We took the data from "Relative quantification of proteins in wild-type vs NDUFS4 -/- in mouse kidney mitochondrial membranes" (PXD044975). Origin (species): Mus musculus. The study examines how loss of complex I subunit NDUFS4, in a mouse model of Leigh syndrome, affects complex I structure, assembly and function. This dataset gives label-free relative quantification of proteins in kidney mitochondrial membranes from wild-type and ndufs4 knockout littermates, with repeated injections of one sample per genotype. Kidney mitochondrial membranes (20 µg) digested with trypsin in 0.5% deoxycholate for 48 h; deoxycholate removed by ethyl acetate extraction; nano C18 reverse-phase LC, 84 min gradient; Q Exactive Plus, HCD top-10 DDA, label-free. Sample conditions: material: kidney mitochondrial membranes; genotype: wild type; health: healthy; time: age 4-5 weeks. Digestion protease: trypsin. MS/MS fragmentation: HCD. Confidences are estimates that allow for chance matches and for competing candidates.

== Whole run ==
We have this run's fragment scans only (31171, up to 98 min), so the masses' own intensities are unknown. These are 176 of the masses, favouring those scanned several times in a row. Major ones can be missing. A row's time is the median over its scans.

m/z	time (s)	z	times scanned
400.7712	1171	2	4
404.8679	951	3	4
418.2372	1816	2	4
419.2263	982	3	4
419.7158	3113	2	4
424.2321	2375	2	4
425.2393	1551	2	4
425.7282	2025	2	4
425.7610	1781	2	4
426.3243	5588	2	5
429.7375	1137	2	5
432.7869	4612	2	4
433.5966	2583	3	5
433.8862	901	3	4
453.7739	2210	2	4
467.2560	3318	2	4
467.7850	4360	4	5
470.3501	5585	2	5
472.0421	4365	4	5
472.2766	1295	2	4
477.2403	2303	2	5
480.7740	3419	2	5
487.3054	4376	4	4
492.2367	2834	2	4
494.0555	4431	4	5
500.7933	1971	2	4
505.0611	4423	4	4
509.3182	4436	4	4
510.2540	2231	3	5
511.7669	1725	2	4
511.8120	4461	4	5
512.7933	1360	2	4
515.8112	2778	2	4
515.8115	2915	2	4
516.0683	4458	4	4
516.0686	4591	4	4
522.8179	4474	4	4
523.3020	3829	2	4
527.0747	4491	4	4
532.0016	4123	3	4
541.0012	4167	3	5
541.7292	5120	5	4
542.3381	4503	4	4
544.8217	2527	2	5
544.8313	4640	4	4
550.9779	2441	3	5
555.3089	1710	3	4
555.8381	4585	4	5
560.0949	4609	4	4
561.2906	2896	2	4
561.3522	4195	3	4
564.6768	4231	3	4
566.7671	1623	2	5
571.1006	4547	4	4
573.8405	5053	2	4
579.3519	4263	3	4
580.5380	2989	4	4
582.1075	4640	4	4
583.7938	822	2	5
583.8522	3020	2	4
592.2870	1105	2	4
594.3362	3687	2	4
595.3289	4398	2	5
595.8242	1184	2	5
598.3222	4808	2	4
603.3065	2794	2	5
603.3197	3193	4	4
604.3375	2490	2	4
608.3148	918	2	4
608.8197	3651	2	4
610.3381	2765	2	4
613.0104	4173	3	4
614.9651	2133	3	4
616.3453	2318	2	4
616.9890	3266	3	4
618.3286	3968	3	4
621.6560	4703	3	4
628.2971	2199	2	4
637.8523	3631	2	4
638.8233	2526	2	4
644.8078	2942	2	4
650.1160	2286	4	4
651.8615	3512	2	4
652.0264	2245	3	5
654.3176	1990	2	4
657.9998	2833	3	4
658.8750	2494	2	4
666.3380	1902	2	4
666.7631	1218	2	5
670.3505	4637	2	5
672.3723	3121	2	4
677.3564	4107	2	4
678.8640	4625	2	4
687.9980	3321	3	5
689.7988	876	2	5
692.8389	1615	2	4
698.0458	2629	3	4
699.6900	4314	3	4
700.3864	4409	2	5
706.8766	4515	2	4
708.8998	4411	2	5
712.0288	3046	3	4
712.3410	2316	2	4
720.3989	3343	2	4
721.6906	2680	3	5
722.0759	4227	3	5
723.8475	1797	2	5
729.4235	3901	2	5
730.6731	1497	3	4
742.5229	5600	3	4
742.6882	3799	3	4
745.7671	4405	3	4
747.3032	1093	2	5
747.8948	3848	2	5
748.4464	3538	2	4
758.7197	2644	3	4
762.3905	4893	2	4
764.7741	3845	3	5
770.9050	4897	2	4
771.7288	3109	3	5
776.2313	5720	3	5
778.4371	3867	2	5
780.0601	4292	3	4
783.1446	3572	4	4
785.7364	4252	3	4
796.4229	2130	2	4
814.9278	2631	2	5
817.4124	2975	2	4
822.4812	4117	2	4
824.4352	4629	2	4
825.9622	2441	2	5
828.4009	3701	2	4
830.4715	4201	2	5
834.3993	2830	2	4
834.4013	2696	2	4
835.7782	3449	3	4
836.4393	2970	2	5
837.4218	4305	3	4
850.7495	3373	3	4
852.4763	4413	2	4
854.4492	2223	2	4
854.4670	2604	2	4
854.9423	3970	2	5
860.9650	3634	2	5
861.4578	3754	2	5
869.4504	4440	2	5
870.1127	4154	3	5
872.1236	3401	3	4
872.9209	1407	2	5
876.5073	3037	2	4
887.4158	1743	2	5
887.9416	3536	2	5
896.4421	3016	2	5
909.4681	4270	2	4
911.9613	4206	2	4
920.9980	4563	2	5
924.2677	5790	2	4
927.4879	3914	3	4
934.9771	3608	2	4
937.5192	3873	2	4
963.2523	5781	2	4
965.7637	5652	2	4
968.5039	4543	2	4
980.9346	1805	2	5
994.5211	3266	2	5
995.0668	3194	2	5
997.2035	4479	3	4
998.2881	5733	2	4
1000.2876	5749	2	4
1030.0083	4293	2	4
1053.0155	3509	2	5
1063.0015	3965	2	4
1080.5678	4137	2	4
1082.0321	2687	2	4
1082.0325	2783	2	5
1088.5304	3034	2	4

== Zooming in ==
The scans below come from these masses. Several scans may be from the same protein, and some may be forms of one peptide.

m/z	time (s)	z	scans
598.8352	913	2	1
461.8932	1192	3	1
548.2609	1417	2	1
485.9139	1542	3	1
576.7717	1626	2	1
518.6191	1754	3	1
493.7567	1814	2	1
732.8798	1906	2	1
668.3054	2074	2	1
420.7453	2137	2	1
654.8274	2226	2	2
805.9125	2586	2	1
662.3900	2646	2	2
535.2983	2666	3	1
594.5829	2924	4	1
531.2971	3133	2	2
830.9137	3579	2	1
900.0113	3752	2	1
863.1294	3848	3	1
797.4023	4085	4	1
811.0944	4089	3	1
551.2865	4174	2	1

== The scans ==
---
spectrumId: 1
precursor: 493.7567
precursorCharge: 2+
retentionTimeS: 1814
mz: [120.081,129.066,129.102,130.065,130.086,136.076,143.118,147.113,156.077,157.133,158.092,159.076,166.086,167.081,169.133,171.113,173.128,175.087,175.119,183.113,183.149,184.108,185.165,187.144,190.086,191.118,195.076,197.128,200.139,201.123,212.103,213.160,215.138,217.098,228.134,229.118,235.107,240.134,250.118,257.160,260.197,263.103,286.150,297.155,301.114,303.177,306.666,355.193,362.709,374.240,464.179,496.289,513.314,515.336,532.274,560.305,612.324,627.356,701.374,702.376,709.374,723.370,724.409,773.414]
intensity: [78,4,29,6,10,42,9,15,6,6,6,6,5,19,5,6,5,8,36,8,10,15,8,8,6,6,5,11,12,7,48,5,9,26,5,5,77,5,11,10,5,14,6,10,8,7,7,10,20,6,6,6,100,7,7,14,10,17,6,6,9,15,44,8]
Sequences that fit:
  FDPNPLQR, 98%
From: Sodium-coupled monocarboxylate transporter 1 (Slc5a8, Q8BYF6)
Assignments: 175.12 = y1 +R, 303.18 = y2 +Q, 513.31 = y4 +PL, 257.16 = y4 2+, 627.36 = y5 +N, 724.41 = y6 +P, 362.71 = y6 2+, 263.10 = b2 +FD, 158.09 = y1-NH3, 286.15 = y2-NH3, 496.29 = y4-NH3, 235.11 = a2, 184.11 = PN-CO internal, 212.10 = PN internal, 120.08 = imm F

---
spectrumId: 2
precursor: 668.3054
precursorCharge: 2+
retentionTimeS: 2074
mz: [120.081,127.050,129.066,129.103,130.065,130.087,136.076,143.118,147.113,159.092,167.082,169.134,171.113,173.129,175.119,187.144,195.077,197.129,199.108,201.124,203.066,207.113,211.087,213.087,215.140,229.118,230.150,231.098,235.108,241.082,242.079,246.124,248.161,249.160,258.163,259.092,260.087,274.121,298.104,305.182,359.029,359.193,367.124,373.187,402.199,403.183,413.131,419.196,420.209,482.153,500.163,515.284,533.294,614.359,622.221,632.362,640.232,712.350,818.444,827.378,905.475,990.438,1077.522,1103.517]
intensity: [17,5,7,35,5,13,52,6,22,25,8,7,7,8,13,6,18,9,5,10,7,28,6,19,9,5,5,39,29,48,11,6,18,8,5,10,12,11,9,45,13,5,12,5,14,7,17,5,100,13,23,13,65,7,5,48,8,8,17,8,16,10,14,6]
Sequences that fit:
  EEGDSWVLN(+0.98)GTK, 99%
From: Short-chain specific acyl-CoA dehydrogenase, mitochondrial (Acads, Q07417)
Assignments: 147.11 = y1 +K, 248.16 = y2 +T, 305.18 = y3 +G, 420.21 = y4 +N(+0.98), 533.29 = y5 +L, 632.36 = y6 +V, 818.44 = y7 +W, 905.48 = y8 +S, 1077.52 = y10 +GD, 259.09 = b2 +EE, 129.10 = y1-H2O, 130.09 = y1-NH3, 230.15 = y2-H2O, 402.20 = y4-H2O, 403.18 = y4-NH3, 515.28 = y5-H2O, 241.08 = b2-H2O, 298.10 = b3-H2O, 413.13 = b4-H2O, 500.16 = b5-H2O, 231.10 = a2, 201.12 = LN(+0.98)-CO internal, 203.07 = DS internal, 229.12 = LN(+0.98) internal, 242.08 = GDS-H2O internal, 246.12 = SW-CO internal, 260.09 = GDS internal, 274.12 = SW internal, 373.19 = SWV internal, 159.09 = imm W

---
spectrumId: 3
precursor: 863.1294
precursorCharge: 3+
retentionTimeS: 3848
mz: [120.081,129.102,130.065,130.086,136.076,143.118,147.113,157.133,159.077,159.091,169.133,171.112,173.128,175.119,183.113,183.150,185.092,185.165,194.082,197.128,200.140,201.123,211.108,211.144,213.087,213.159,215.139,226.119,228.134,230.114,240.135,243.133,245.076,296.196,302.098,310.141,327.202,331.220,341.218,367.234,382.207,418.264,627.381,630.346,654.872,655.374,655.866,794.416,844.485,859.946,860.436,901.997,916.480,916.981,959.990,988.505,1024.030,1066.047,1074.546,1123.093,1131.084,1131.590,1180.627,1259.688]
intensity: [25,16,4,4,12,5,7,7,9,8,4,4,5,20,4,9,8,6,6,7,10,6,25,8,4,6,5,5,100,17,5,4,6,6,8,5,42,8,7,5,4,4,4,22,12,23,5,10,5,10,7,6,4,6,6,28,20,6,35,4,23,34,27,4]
Sequences that fit:
  VQVLTAGSLMGVGDMISQQLVERR, 99%
From: Mitochondrial inner membrane protein Mpv17 (Mpv17, P19258)
Assignments: 175.12 = y1 +R, 331.22 = y2 +R, 1259.69 = y10, 630.35 = y10 2+, 794.42 = y14 2+, 859.95 = y15 2+ +M, 916.48 = y16 2+ +L, 959.99 = y17 2+ +S, 988.51 = y18 2+ +G, 1024.03 = y19 2+ +A, 1074.55 = y20 2+ +T, 1131.08 = y21 2+ +L, 1180.63 = y22 2+ +V, 228.13 = b2 +VQ, 327.20 = b3 +V, 211.11 = b2-NH3, 200.14 = a2, 173.13 = SL-CO internal, 183.11 = SL-H2O internal, 185.17 = VL-CO internal, 197.13 = LT-H2O internal, 201.12 = SL internal, 213.16 = VL internal, 215.14 = LT internal, 230.11 = TAG internal, 341.22 = QVL internal, 916.98 = y16 2+ isotope, 1131.59 = y21 2+ isotope

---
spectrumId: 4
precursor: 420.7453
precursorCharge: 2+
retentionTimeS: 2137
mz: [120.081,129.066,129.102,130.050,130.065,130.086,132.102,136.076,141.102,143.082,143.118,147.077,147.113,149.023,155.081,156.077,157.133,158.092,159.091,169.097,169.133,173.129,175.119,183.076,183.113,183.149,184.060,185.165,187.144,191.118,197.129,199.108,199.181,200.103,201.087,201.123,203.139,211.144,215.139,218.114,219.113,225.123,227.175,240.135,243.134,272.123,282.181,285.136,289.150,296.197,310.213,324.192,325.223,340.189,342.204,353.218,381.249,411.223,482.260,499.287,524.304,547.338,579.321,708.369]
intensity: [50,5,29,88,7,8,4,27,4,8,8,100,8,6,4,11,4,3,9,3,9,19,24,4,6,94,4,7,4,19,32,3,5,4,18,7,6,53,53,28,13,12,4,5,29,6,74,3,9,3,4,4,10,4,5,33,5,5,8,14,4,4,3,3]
Sequences that fit:
  ELVPIAAQ, 95%
From: Short-chain specific acyl-CoA dehydrogenase, mitochondrial (Acads, Q07417)
Assignments: 147.08 = y1 +Q, 218.11 = y2 +A, 289.15 = y3 +A, 499.29 = y5 +PI, 243.13 = b2 +EL, 342.20 = b3 +V, 129.07 = y1-H2O, 130.05 = y1-NH3, 200.10 = y2-H2O, 201.09 = y2-NH3, 272.12 = y3-NH3, 482.26 = y5-NH3, 225.12 = b2-H2O, 324.19 = b3-H2O, 215.14 = a2, 282.18 = PIA internal, 310.21 = LVP internal, 353.22 = PIAA internal, 381.25 = VPIA internal

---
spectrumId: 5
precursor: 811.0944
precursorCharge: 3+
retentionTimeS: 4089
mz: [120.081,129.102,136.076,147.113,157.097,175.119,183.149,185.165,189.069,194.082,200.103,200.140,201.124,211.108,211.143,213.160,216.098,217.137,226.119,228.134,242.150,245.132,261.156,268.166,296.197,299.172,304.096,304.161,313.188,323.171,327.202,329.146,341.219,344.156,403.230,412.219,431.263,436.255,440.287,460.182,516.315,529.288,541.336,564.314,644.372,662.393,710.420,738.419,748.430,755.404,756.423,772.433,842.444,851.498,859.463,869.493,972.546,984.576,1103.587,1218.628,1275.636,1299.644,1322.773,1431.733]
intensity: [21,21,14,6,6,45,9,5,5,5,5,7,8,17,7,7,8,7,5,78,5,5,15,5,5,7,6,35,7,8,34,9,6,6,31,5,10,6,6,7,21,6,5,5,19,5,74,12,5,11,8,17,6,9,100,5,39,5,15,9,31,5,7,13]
Against scan 3, this peptide measures about 156.11 Da lighter. The peaks in common include scan 3's b2, b3 and y1. Shifted by that mass: that scan's y10 to 1103.59 (y9 here).
Sequences that fit:
  VQVLTAGSLMGVGDMISQQLVER, 99%
From: Mitochondrial inner membrane protein Mpv17 (Mpv17, P19258)
Assignments: 175.12 = y1 +R, 304.16 = y2 +E, 403.23 = y3 +V, 516.32 = y4 +L, 644.37 = y5 +Q, 772.43 = y6 +Q, 859.46 = y7 +S, 972.55 = y8 +I, 1103.59 = y9 +M, 1275.64 = y11 +GD, 1431.73 = y13 +GV, 228.13 = b2 +VQ, 327.20 = b3 +V, 440.29 = b4 +L, 541.34 = b5 +T, 756.42 = b8 +AGS, 755.40 = y6-NH3, 842.44 = y7-NH3, 211.11 = b2-NH3, 738.42 = b8-H2O, 851.50 = b9-H2O, 200.14 = a2, 129.10 = GV-CO internal, 157.10 = GV internal, 185.17 = VL-CO internal, 189.07 = MG internal, 201.12 = SL internal, 213.16 = VL internal, 216.10 = SQ internal, 217.14 = LM-CO internal, 242.15 = QL internal, 245.13 = LM internal, 304.10 = GDM internal, 329.15 = GVGD internal, 341.22 = QVL internal, 344.16 = SQQ internal

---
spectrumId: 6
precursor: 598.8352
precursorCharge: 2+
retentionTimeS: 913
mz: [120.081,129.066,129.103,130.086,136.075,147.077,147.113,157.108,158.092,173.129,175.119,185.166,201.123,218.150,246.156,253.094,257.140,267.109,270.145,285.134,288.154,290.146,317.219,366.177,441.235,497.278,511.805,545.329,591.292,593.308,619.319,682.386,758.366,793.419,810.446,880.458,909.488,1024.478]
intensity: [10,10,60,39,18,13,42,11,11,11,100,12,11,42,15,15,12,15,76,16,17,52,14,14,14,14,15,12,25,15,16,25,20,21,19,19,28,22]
Sequences that fit:
  SSLVQHEVVAK, 99%
From: N-fatty-acyl-amino acid synthase/hydrolase PM20D1 (Pm20d1, Q8C165)
Assignments: 147.11 = y1 +K, 218.15 = y2 +A, 317.22 = y3 +V, 545.33 = y5 +EV, 682.39 = y6 +H, 810.45 = y7 +Q, 511.81 = y9 2+ +LV, 288.15 = b3 +SSL, 880.46 = b8, 129.10 = y1-H2O, 130.09 = y1-NH3, 201.12 = y2-NH3, 793.42 = y7-NH3, 270.15 = b3-H2O, 497.28 = b5-H2O, 147.08 = a2, 267.11 = HE internal, 366.18 = HEV internal

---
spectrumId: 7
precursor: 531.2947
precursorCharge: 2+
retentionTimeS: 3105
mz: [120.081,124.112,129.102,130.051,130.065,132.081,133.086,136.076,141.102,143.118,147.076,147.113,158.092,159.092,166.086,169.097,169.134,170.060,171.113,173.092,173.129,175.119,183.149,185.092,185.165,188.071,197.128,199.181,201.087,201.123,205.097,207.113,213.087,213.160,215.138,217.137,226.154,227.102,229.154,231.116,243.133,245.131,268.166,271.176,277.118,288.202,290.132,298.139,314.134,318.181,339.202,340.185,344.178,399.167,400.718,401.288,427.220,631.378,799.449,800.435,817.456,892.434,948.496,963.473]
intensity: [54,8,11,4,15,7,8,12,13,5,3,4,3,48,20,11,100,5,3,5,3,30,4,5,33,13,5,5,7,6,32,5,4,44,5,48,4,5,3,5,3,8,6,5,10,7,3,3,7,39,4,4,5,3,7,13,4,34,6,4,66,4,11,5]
Sequences that fit:
  LMWTELIR, 99%
From: NADH dehydrogenase [ubiquinone] iron-sulfur protein 8, mitochondrial (Ndufs8, Q8K3J1)
Assignments: 175.12 = y1 +R, 288.20 = y2 +I, 401.29 = y3 +L, 631.38 = y5 +TE, 817.46 = y6 +W, 948.50 = y7 +M, 245.13 = b2 +LM, 158.09 = y1-NH3, 271.18 = y2-NH3, 799.45 = y6-H2O, 800.44 = y6-NH3, 400.72 = y6-NH3 2+, 217.14 = a2, 159.09 = imm W

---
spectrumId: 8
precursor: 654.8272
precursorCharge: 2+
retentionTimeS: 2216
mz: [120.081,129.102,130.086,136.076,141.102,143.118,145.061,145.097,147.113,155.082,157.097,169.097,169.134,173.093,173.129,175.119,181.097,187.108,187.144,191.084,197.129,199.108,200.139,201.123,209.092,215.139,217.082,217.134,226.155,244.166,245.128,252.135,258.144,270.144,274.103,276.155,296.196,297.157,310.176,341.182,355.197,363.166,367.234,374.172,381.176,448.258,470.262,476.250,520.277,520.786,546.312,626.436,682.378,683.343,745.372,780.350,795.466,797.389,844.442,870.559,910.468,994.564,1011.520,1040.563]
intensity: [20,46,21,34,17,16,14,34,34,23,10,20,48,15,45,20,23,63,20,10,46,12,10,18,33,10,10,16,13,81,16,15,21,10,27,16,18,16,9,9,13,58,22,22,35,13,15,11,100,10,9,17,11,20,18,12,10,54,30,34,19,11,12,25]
Sequences that fit:
  EPATINYPFEK, 99%
From: NADH dehydrogenase [ubiquinone] iron-sulfur protein 8, mitochondrial (Ndufs8, Q8K3J1)
Assignments: 147.11 = y1 +K, 276.16 = y2 +E, 520.28 = y4 +PF, 683.34 = y5 +Y, 797.39 = y6 +N, 910.47 = y7 +I, 1011.52 = y8 +T, 129.10 = y1-H2O, 130.09 = y1-NH3, 258.14 = y2-H2O, 780.35 = y6-NH3, 209.09 = b2-H2O, 381.18 = b4-H2O, 199.11 = a2, 270.14 = a3, 374.17 = PFE internal, 120.08 = imm F, 136.08 = imm Y
Apparently also in the isolation window: VGIPVVAVESDPK, 2+, precursor 655.37. Ions: 157.10 = b2, 244.17 = y2, 367.23 = b4, 745.37 = y7, 844.44 = y8, 1040.56 = y10

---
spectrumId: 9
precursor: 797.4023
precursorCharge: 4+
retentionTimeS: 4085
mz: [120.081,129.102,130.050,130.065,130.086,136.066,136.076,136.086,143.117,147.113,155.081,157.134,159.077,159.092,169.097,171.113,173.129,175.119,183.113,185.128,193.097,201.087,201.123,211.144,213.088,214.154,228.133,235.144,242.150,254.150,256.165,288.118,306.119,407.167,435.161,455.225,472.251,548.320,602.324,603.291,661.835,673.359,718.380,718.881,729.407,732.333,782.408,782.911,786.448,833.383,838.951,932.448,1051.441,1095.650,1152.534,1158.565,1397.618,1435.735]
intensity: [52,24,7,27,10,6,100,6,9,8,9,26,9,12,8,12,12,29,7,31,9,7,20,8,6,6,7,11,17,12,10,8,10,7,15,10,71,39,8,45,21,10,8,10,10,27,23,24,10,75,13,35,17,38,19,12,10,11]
Sequences that fit:
  LAASEAATAISHQAIQILGGMGYVTEMPAER, 90%
From: Short-chain specific acyl-CoA dehydrogenase, mitochondrial (Acads, Q07417)
Assignments: 175.12 = y1 +R, 472.25 = y4 +PAE, 603.29 = y5 +M, 732.33 = y6 +E, 833.38 = y7 +T, 932.45 = y8 +V, 1152.53 = y10 +GY, 1397.62 = y13 +GGM, 185.13 = b2 +LA, 256.17 = b3 +A, 661.84 = b14 2+, 718.38 = b15 2+ +I, 782.41 = b16 2+ +Q, 838.95 = b17 2+ +I, 455.23 = y4-NH3, 157.13 = a2, 143.12 = LG-CO internal, 159.08 = AS internal, 169.10 = PA internal, 171.11 = LG internal, 173.13 = IS-CO internal, 183.11 = IS-H2O internal, 201.09 = EA internal, 201.12 = IS internal, 214.15 = IQ-CO internal, 228.13 = LGG internal, 242.15 = IQ internal, 288.12 = ASE internal, 136.08 = imm Y, 718.88 = b15 2+ isotope, 782.91 = b16 2+ isotope

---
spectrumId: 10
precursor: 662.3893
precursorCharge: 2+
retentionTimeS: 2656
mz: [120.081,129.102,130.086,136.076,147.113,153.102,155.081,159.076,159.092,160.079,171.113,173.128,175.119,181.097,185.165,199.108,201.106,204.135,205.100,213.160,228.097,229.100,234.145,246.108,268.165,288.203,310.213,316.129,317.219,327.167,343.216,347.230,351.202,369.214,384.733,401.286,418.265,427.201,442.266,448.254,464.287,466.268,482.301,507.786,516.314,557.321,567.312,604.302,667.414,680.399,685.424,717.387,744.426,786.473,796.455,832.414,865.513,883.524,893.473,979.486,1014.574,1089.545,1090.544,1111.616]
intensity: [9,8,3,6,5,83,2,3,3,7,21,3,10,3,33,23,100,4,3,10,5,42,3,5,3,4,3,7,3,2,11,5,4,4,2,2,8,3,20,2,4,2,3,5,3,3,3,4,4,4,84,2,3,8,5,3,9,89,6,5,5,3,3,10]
Sequences that fit:
  LVPMPTPGLTLGK, 99%
From: Short-chain specific acyl-CoA dehydrogenase, mitochondrial (Acads, Q07417)
Assignments: 147.11 = y1 +K, 204.14 = y2 +G, 317.22 = y3 +L, 418.27 = y4 +T, 685.42 = y7 +PGL, 343.22 = y7 2+, 786.47 = y8 +T, 883.52 = y9 +P, 442.27 = y9 2+, 1014.57 = y10 +M, 507.79 = y10 2+, 1111.62 = y11 +P, 213.16 = b2 +LV, 310.21 = b3 +P, 129.10 = y1-H2O, 130.09 = y1-NH3, 667.41 = y7-H2O, 384.73 = y8-H2O 2+, 865.51 = y9-H2O, 185.17 = a2, 155.08 = PG internal, 171.11 = GL internal, 181.10 = PT-H2O internal, 199.11 = PT internal, 201.11 = PM-CO internal, 229.10 = PM internal, 268.17 = PGL internal, 369.21 = TPGL internal, 427.20 = PMPT internal, 466.27 = PTPGL internal, 482.30 = PGLTL internal, 567.31 = PTPGLT internal

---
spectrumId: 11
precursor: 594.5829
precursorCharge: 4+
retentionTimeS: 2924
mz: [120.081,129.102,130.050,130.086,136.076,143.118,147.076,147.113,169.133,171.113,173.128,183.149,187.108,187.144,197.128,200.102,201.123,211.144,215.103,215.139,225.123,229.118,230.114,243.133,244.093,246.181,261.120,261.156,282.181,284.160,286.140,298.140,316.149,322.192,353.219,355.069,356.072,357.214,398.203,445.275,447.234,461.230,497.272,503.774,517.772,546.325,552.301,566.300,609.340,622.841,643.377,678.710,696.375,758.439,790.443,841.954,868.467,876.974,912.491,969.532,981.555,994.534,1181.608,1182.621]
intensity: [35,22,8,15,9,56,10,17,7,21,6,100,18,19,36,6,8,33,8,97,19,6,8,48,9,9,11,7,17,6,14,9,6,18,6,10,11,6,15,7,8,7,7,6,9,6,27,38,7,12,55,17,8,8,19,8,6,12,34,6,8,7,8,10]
Sequences that fit:
  ELVPIAAQLDREHLFPTAQVK, 99%
From: Short-chain specific acyl-CoA dehydrogenase, mitochondrial (Acads, Q07417)
Assignments: 147.11 = y1 +K, 246.18 = y2 +V, 445.28 = y4 +AQ, 546.33 = y5 +T, 643.38 = y6 +P, 322.19 = y6 2+, 790.44 = y7 +F, 876.97 = y15 2+, 912.49 = y16 2+ +A, 678.71 = y18 3+ +PI, 243.13 = b2 +EL, 129.10 = y1-H2O, 130.09 = y1-NH3, 357.21 = y3-NH3, 868.47 = y15-NH3 2+, 225.12 = b2-H2O, 215.14 = a2, 282.18 = PIA internal, 353.22 = PIAA internal, 398.20 = PTAQ internal, 497.27 = PTAQV internal, 120.08 = imm F

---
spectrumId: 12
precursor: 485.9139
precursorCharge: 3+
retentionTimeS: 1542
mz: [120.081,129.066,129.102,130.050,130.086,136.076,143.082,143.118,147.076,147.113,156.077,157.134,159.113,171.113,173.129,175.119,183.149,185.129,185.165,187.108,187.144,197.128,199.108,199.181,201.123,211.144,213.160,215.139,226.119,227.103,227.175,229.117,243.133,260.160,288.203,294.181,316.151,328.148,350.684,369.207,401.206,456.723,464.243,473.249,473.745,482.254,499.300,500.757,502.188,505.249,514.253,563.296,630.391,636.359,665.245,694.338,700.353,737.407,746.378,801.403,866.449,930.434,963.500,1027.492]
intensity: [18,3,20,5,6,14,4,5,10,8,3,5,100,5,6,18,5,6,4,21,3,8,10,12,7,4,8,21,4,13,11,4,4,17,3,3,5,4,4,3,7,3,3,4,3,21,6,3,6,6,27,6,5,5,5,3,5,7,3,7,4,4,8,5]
Sequences that fit:
  SVELPETHQM(+15.99)LR, 99%
From: Short-chain specific acyl-CoA dehydrogenase, mitochondrial (Acads, Q07417)
Assignments: 175.12 = y1 +R, 288.20 = y2 +L, 563.30 = y4 +QM(+15.99), 700.35 = y5 +H, 350.68 = y5 2+, 801.40 = y6 +T, 401.21 = y6 2+, 1027.49 = y8 +PE, 514.25 = y8 2+, 187.11 = b2 +SV, 316.15 = b3 +E, 499.30 = y4-CH4SO, 636.36 = y5-CH4SO, 737.41 = y6-CH4SO, 369.21 = y6-CH4SO 2+, 866.45 = y7-CH4SO, 456.72 = y7-H2O 2+, 963.50 = y8-CH4SO, 482.25 = y8-CH4SO 2+, 505.25 = y8-H2O 2+, 159.11 = a2, 328.15 = PET internal

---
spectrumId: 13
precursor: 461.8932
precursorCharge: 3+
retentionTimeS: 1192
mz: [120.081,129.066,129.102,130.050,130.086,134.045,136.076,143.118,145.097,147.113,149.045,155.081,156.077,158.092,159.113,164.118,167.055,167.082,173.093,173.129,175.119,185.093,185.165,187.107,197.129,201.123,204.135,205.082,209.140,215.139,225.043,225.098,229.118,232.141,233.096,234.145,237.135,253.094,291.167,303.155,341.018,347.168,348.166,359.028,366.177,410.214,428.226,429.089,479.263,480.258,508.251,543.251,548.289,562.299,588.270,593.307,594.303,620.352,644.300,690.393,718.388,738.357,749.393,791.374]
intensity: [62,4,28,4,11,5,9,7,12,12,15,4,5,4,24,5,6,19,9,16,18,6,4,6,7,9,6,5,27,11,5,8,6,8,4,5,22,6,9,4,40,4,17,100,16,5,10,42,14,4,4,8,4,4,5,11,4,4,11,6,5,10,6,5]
Sequences that fit:
  HVELNFTDHSGK, 99%
From: Sodium-coupled monocarboxylate transporter 1 (Slc5a8, Q8BYF6)
Assignments: 147.11 = y1 +K, 204.14 = y2 +G, 291.17 = y3 +S, 428.23 = y4 +H, 543.25 = y5 +D, 644.30 = y6 +T, 791.37 = y7 +F, 237.14 = b2 +HV, 366.18 = b3 +E, 479.26 = b4 +L, 593.31 = b5 +N, 129.10 = y1-H2O, 130.09 = y1-NH3, 187.11 = y2-NH3, 410.21 = y4-H2O, 348.17 = b3-H2O, 209.14 = a2, 120.08 = imm F

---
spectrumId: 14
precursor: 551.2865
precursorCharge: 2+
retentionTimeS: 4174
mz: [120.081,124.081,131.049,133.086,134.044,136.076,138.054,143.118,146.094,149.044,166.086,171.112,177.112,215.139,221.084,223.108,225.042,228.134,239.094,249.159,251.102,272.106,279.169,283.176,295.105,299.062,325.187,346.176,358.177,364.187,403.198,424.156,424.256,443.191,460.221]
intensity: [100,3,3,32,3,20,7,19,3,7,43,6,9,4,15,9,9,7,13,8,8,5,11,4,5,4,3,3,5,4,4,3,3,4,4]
Sequences that fit:
  GLGMTLSYLF, 99%
From: NADH dehydrogenase [ubiquinone] iron-sulfur protein 8, mitochondrial (Ndufs8, Q8K3J1)
Assignments: 166.09 = y1 +F, 279.17 = y2 +L, 171.11 = b2 +GL, 228.13 = b3 +G, 460.22 = b5 +MT, 143.12 = a2, 215.14 = TL internal, 223.11 = SY-CO internal, 251.10 = SY internal, 346.18 = MTL internal, 364.19 = LSY internal, 403.20 = LGMT internal, 120.08 = imm F, 136.08 = imm Y

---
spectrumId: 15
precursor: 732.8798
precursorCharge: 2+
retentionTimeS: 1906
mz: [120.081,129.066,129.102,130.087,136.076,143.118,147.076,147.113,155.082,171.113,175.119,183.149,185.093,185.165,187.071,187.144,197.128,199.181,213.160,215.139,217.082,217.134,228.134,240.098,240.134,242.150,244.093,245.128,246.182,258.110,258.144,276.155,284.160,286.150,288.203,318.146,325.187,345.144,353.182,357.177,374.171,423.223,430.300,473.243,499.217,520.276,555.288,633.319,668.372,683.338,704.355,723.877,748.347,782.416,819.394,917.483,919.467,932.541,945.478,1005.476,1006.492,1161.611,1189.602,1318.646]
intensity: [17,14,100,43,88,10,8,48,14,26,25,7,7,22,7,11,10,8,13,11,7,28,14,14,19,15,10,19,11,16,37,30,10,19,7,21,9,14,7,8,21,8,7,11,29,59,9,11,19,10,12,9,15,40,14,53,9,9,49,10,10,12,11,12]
Against scan 8, the neutral mass is about 156.11 Da heavier. Shared peaks include that scan's y1, y2, y4 and y5.
Sequences that fit:
  REPATINYPFEK, 99%
From: NADH dehydrogenase [ubiquinone] iron-sulfur protein 8, mitochondrial (Ndufs8, Q8K3J1)
Assignments: 147.11 = y1 +K, 276.16 = y2 +E, 423.22 = y3 +F, 520.28 = y4 +P, 683.34 = y5 +Y, 286.15 = b2 +RE, 555.29 = b5 +PAT, 668.37 = b6 +I, 782.42 = b7 +N, 945.48 = b8 +Y, 473.24 = b8 2+, 1189.60 = b10 +PF, 1318.65 = b11 +E, 129.10 = y1-H2O, 130.09 = y1-NH3, 258.14 = y2-H2O, 917.48 = a8, 1161.61 = a10, 723.88 = prec-H2O 2+, 187.14 = TI-CO internal, 197.13 = TI-H2O internal, 215.14 = TI internal, 217.13 = PF-CO internal, 228.13 = IN internal, 245.13 = PF internal, 374.17 = PFE internal, 120.08 = imm F, 136.08 = imm Y

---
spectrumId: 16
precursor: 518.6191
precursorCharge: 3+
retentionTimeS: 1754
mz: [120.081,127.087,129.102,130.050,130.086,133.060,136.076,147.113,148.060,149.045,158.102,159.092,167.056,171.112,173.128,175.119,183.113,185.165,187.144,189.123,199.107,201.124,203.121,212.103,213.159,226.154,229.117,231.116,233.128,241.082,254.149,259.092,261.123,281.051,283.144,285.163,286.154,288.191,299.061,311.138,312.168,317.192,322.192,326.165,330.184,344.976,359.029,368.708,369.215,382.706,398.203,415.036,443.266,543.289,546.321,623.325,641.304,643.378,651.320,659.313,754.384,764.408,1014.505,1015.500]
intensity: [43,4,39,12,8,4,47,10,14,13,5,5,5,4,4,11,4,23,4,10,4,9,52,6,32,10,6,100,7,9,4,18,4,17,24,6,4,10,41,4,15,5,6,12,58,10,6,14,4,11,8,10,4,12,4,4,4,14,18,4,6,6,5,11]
Relative to scan 11, the neutral mass is about 821.47 Da lighter. Recurring here: scan 11's y1, y5, y6 and y6 2+.
Sequences that fit:
  LDREHLFPTAQVK, 80%
From: Short-chain specific acyl-CoA dehydrogenase, mitochondrial (Acads, Q07417), if the peptide is right
Assignments: 147.11 = y1 +K, 546.32 = y5, 643.38 = y6 +P, 322.19 = y6 2+, 229.12 = b2 +LD, 651.32 = b5 +REH, 326.17 = b5 2+, 764.41 = b6 +L, 382.71 = b6 2+, 129.10 = y1-H2O, 130.09 = y1-NH3, 443.27 = y8-H2O 2+, 201.12 = a2, 623.33 = a5, 120.08 = imm F

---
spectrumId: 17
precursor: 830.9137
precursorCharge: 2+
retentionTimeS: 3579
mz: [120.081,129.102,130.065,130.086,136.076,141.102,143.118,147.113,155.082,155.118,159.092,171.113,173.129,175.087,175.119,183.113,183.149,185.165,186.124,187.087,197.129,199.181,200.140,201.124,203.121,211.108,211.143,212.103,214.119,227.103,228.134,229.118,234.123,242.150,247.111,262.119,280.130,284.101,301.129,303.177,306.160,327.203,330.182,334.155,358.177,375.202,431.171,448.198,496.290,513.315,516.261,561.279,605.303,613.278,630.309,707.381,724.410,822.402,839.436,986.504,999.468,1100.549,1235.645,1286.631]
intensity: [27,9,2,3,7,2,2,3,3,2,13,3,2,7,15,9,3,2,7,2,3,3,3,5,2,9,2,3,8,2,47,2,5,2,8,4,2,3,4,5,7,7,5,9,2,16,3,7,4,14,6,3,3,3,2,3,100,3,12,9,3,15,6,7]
Relative to scan 1, the neutral mass is about 674.31 Da heavier. Recurring here: that scan's y1, y2, y4 and y6.
Sequences that fit:
  LNFWNFDPNPLQR, 99%
From: Sodium-coupled monocarboxylate transporter 1 (Slc5a8, Q8BYF6)
Assignments: 175.12 = y1 +R, 303.18 = y2 +Q, 513.32 = y4 +PL, 724.41 = y6 +PN, 839.44 = y7 +D, 986.50 = y8 +F, 1100.55 = y9 +N, 1286.63 = y10 +W, 228.13 = b2 +LN, 375.20 = b3 +F, 561.28 = b4 +W, 496.29 = y4-NH3, 707.38 = y6-NH3, 211.11 = b2-NH3, 358.18 = b3-NH3, 200.14 = a2, 183.15 = PL-CO internal, 211.14 = PL internal, 212.10 = PN internal, 234.12 = NF-CO internal, 242.15 = LQ internal, 262.12 = NF internal, 301.13 = WN internal, 306.16 = FW-CO internal, 334.16 = FW internal, 448.20 = NFW internal, 120.08 = imm F, 159.09 = imm W

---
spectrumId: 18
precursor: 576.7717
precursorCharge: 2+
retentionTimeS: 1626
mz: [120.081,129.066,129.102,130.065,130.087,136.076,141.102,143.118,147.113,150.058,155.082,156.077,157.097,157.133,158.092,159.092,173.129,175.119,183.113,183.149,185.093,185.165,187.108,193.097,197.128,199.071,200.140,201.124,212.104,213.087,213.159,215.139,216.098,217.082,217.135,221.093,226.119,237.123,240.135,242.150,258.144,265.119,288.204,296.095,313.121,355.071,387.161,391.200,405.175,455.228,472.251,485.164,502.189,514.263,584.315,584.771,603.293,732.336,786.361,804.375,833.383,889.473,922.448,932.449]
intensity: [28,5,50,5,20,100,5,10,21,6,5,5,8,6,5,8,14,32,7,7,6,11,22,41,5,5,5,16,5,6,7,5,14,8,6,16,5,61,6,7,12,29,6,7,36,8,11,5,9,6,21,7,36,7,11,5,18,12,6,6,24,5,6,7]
Relative to scan 9, the neutral mass is about 2034.05 Da lighter. The peaks in common include that scan's y1, y4, y5, y6, y7 and y8.
Sequences that fit:
  GYVTEMPAER, 99%
From: Short-chain specific acyl-CoA dehydrogenase, mitochondrial (Acads, Q07417)
Assignments: 175.12 = y1 +R, 472.25 = y4 +PAE, 603.29 = y5 +M, 732.34 = y6 +E, 833.38 = y7 +T, 932.45 = y8 +V, 221.09 = b2 +GY, 158.09 = y1-NH3, 455.23 = y4-NH3, 193.10 = a2, 136.08 = imm Y

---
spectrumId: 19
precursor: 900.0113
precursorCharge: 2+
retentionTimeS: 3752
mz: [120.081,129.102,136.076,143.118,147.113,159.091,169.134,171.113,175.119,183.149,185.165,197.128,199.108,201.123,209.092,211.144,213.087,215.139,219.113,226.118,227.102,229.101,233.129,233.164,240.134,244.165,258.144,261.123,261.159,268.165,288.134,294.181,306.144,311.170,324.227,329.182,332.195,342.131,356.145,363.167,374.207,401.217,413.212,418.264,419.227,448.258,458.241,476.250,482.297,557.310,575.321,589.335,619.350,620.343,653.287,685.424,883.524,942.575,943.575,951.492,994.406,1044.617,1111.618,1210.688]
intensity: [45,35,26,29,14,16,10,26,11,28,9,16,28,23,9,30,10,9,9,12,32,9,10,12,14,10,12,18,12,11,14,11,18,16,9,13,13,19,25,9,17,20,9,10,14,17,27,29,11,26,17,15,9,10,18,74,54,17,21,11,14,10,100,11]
Compared with scan 10, this peptide measures about 475.24 Da heavier. The peaks in common include scan 10's y1, y4, y7, y9 and y11.
Sequences that fit:
  GISAFLVPMPTPGLTLGK, 99%
From: Short-chain specific acyl-CoA dehydrogenase, mitochondrial (Acads, Q07417)
Assignments: 147.11 = y1 +K, 418.26 = y4 +TLG, 685.42 = y7 +PGL, 883.52 = y9 +PT, 1111.62 = y11 +PM, 1210.69 = y12 +V, 171.11 = b2 +GI, 258.14 = b3 +S, 329.18 = b4 +A, 476.25 = b5 +F, 589.34 = b6 +L, 129.10 = y1-H2O, 240.13 = b3-H2O, 311.17 = b4-H2O, 458.24 = b5-H2O, 143.12 = a2, 448.26 = a5, 268.17 = PGL internal, 288.13 = SAF-H2O internal, 306.14 = SAF internal, 332.20 = AFL internal, 419.23 = ISAF internal, 482.30 = PGLTL internal, 120.08 = imm F

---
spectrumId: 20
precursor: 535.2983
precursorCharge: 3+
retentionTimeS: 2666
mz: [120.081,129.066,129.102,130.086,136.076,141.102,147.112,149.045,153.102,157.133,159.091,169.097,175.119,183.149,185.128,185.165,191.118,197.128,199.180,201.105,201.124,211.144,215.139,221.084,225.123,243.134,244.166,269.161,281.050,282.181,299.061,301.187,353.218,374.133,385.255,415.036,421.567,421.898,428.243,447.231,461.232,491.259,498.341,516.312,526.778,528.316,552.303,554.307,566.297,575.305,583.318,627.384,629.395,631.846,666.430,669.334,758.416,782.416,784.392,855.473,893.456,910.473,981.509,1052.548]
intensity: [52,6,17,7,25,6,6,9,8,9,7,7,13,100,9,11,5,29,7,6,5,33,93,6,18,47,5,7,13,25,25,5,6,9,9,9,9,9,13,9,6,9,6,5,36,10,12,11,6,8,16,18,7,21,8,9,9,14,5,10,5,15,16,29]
Relative to scan 4, the neutral mass is about 763.40 Da heavier. The peaks in common include that scan's b2. Moved by the same mass: that scan's y1 to 910.47 (y7 here), y2 to 981.51 (y8 here), y3 to 1052.55 (y9 here).
Sequences that fit:
  ELVPIAAQLDREHL, 99%
From: Short-chain specific acyl-CoA dehydrogenase, mitochondrial (Acads, Q07417)
Assignments: 269.16 = y2 +HL, 554.31 = y4 +RE, 669.33 = y5 +D, 782.42 = y6 +L, 910.47 = y7 +Q, 981.51 = y8 +A, 491.26 = y8 2+, 1052.55 = y9 +A, 526.78 = y9 2+, 583.32 = y10 2+ +I, 631.85 = y11 2+ +P, 421.57 = y11 3+, 243.13 = b2 +EL, 447.23 = y7-NH3 2+, 225.12 = b2-H2O, 215.14 = a2, 282.18 = PIA internal, 353.22 = PIAA internal, 421.90 = y11 3+ isotope

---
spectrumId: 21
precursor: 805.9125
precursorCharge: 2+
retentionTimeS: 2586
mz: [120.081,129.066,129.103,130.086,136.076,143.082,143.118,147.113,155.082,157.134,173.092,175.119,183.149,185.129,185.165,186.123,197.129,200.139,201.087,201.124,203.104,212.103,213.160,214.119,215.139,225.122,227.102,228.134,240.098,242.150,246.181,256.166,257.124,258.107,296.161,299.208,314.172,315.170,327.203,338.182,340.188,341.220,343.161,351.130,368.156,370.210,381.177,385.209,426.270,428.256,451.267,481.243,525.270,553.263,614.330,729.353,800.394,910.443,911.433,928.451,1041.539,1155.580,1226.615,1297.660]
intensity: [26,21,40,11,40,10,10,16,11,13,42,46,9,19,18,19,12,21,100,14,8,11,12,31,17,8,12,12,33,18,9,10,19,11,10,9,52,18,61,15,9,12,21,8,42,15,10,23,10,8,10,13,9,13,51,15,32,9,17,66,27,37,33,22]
Sequences that fit:
  AEIAANIQADYLYR, 99%
From: NADH dehydrogenase [ubiquinone] iron-sulfur protein 8, mitochondrial (Ndufs8, Q8K3J1)
Assignments: 175.12 = y1 +R, 338.18 = y2 +Y, 451.27 = y3 +L, 614.33 = y4 +Y, 729.35 = y5 +D, 800.39 = y6 +A, 928.45 = y7 +Q, 1041.54 = y8 +I, 1155.58 = y9 +N, 1226.62 = y10 +A, 1297.66 = y11 +A, 201.09 = b2 +AE, 314.17 = b3 +I, 385.21 = b4 +A, 910.44 = y7-H2O, 911.43 = y7-NH3, 296.16 = b3-H2O, 553.26 = b6-NH3, 173.09 = a2, 143.08 = AA internal, 157.13 = IA-CO internal, 185.13 = IA internal, 200.14 = NI-CO internal, 228.13 = NI internal, 242.15 = IQ internal, 256.17 = IAA internal, 257.12 = AAN internal, 370.21 = IAAN internal, 136.08 = imm Y

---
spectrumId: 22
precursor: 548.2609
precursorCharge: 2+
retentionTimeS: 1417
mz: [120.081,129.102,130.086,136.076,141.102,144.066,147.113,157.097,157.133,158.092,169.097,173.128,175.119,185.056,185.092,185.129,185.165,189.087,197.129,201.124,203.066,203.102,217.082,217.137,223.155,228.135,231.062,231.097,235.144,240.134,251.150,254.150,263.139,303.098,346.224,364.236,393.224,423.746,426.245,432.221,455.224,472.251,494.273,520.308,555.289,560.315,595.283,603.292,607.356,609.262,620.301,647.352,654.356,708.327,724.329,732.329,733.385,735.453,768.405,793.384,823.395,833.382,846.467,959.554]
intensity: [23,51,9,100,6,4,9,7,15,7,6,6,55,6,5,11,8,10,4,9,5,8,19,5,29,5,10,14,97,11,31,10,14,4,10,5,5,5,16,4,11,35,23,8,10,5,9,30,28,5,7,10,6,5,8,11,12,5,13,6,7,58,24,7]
Relative to scan 18, this peptide measures about 57.02 Da lighter. Shared peaks include scan 18's y1, y4, y5, y6 and y7.
Sequences that fit:
  YVTEMPAER, 99%
From: Short-chain specific acyl-CoA dehydrogenase, mitochondrial (Acads, Q07417)
Assignments: 175.12 = y1 +R, 472.25 = y4 +PAE, 603.29 = y5 +M, 732.33 = y6 +E, 833.38 = y7 +T, 263.14 = b2 +YV, 158.09 = y1-NH3, 455.22 = y4-NH3, 235.14 = a2, 141.10 = PA-CO internal, 169.10 = PA internal, 173.13 = VT-CO internal, 201.12 = VT internal, 203.10 = TE-CO internal, 231.10 = TE internal, 136.08 = imm Y

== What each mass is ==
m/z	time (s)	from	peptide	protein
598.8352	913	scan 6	SSLVQHEVVAK	Pm20d1
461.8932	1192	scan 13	HVELNFTDHSGK	Slc5a8
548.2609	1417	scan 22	YVTEMPAER	Acads
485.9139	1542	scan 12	SVELPETHQM(+15.99)LR	Acads
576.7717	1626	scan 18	GYVTEMPAER	Acads
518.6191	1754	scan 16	LDREHLFPTAQVK (uncertain)	Acads, if the peptide is right
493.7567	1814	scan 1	FDPNPLQR	Slc5a8
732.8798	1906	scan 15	REPATINYPFEK	Ndufs8
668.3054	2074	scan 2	EEGDSWVLN(+0.98)GTK	Acads
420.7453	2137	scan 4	ELVPIAAQ	Acads
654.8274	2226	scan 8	EPATINYPFEK	Ndufs8
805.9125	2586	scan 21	AEIAANIQADYLYR	Ndufs8
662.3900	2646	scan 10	LVPMPTPGLTLGK	Acads
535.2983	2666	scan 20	ELVPIAAQLDREHL	Acads
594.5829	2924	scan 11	ELVPIAAQLDREHLFPTAQVK	Acads
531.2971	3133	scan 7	LMWTELIR	Ndufs8
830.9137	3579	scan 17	LNFWNFDPNPLQR	Slc5a8
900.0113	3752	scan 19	GISAFLVPMPTPGLTLGK	Acads
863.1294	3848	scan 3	VQVLTAGSLMGVGDMISQQLVERR	Mpv17
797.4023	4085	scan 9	LAASEAATAISHQAIQILGGMGYVTEMPAER	Acads
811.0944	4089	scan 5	VQVLTAGSLMGVGDMISQQLVER	Mpv17
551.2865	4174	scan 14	GLGMTLSYLF	Ndufs8

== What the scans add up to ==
- Scans 1, 13 and 17: 3 peptides of Sodium-coupled monocarboxylate transporter 1 (Slc5a8, Q8BYF6). These scans cover residues 227-239 and 594-605 of its 611 residues.
- Scans 2, 4, 9, 10, 11, 12, 18, 19, 20 and 22: 10 peptides of Short-chain specific acyl-CoA dehydrogenase, mitochondrial (Acads, Q07417). These scans cover residues 31-42, 52-72, 172-183, 209-226 and 350-380 of its 412 residues. Scan 16 may belong here too.
- Scans 3 and 5: 2 peptides of Mitochondrial inner membrane protein Mpv17 (Mpv17, P19258). These scans cover residues 18-41 of its 176 residues.
- Scans 7, 8, 14, 15 and 21: 5 peptides of NADH dehydrogenase [ubiquinone] iron-sulfur protein 8, mitochondrial (Ndufs8, Q8K3J1). These scans cover residues 61-90 and 199-212 of its 212 residues.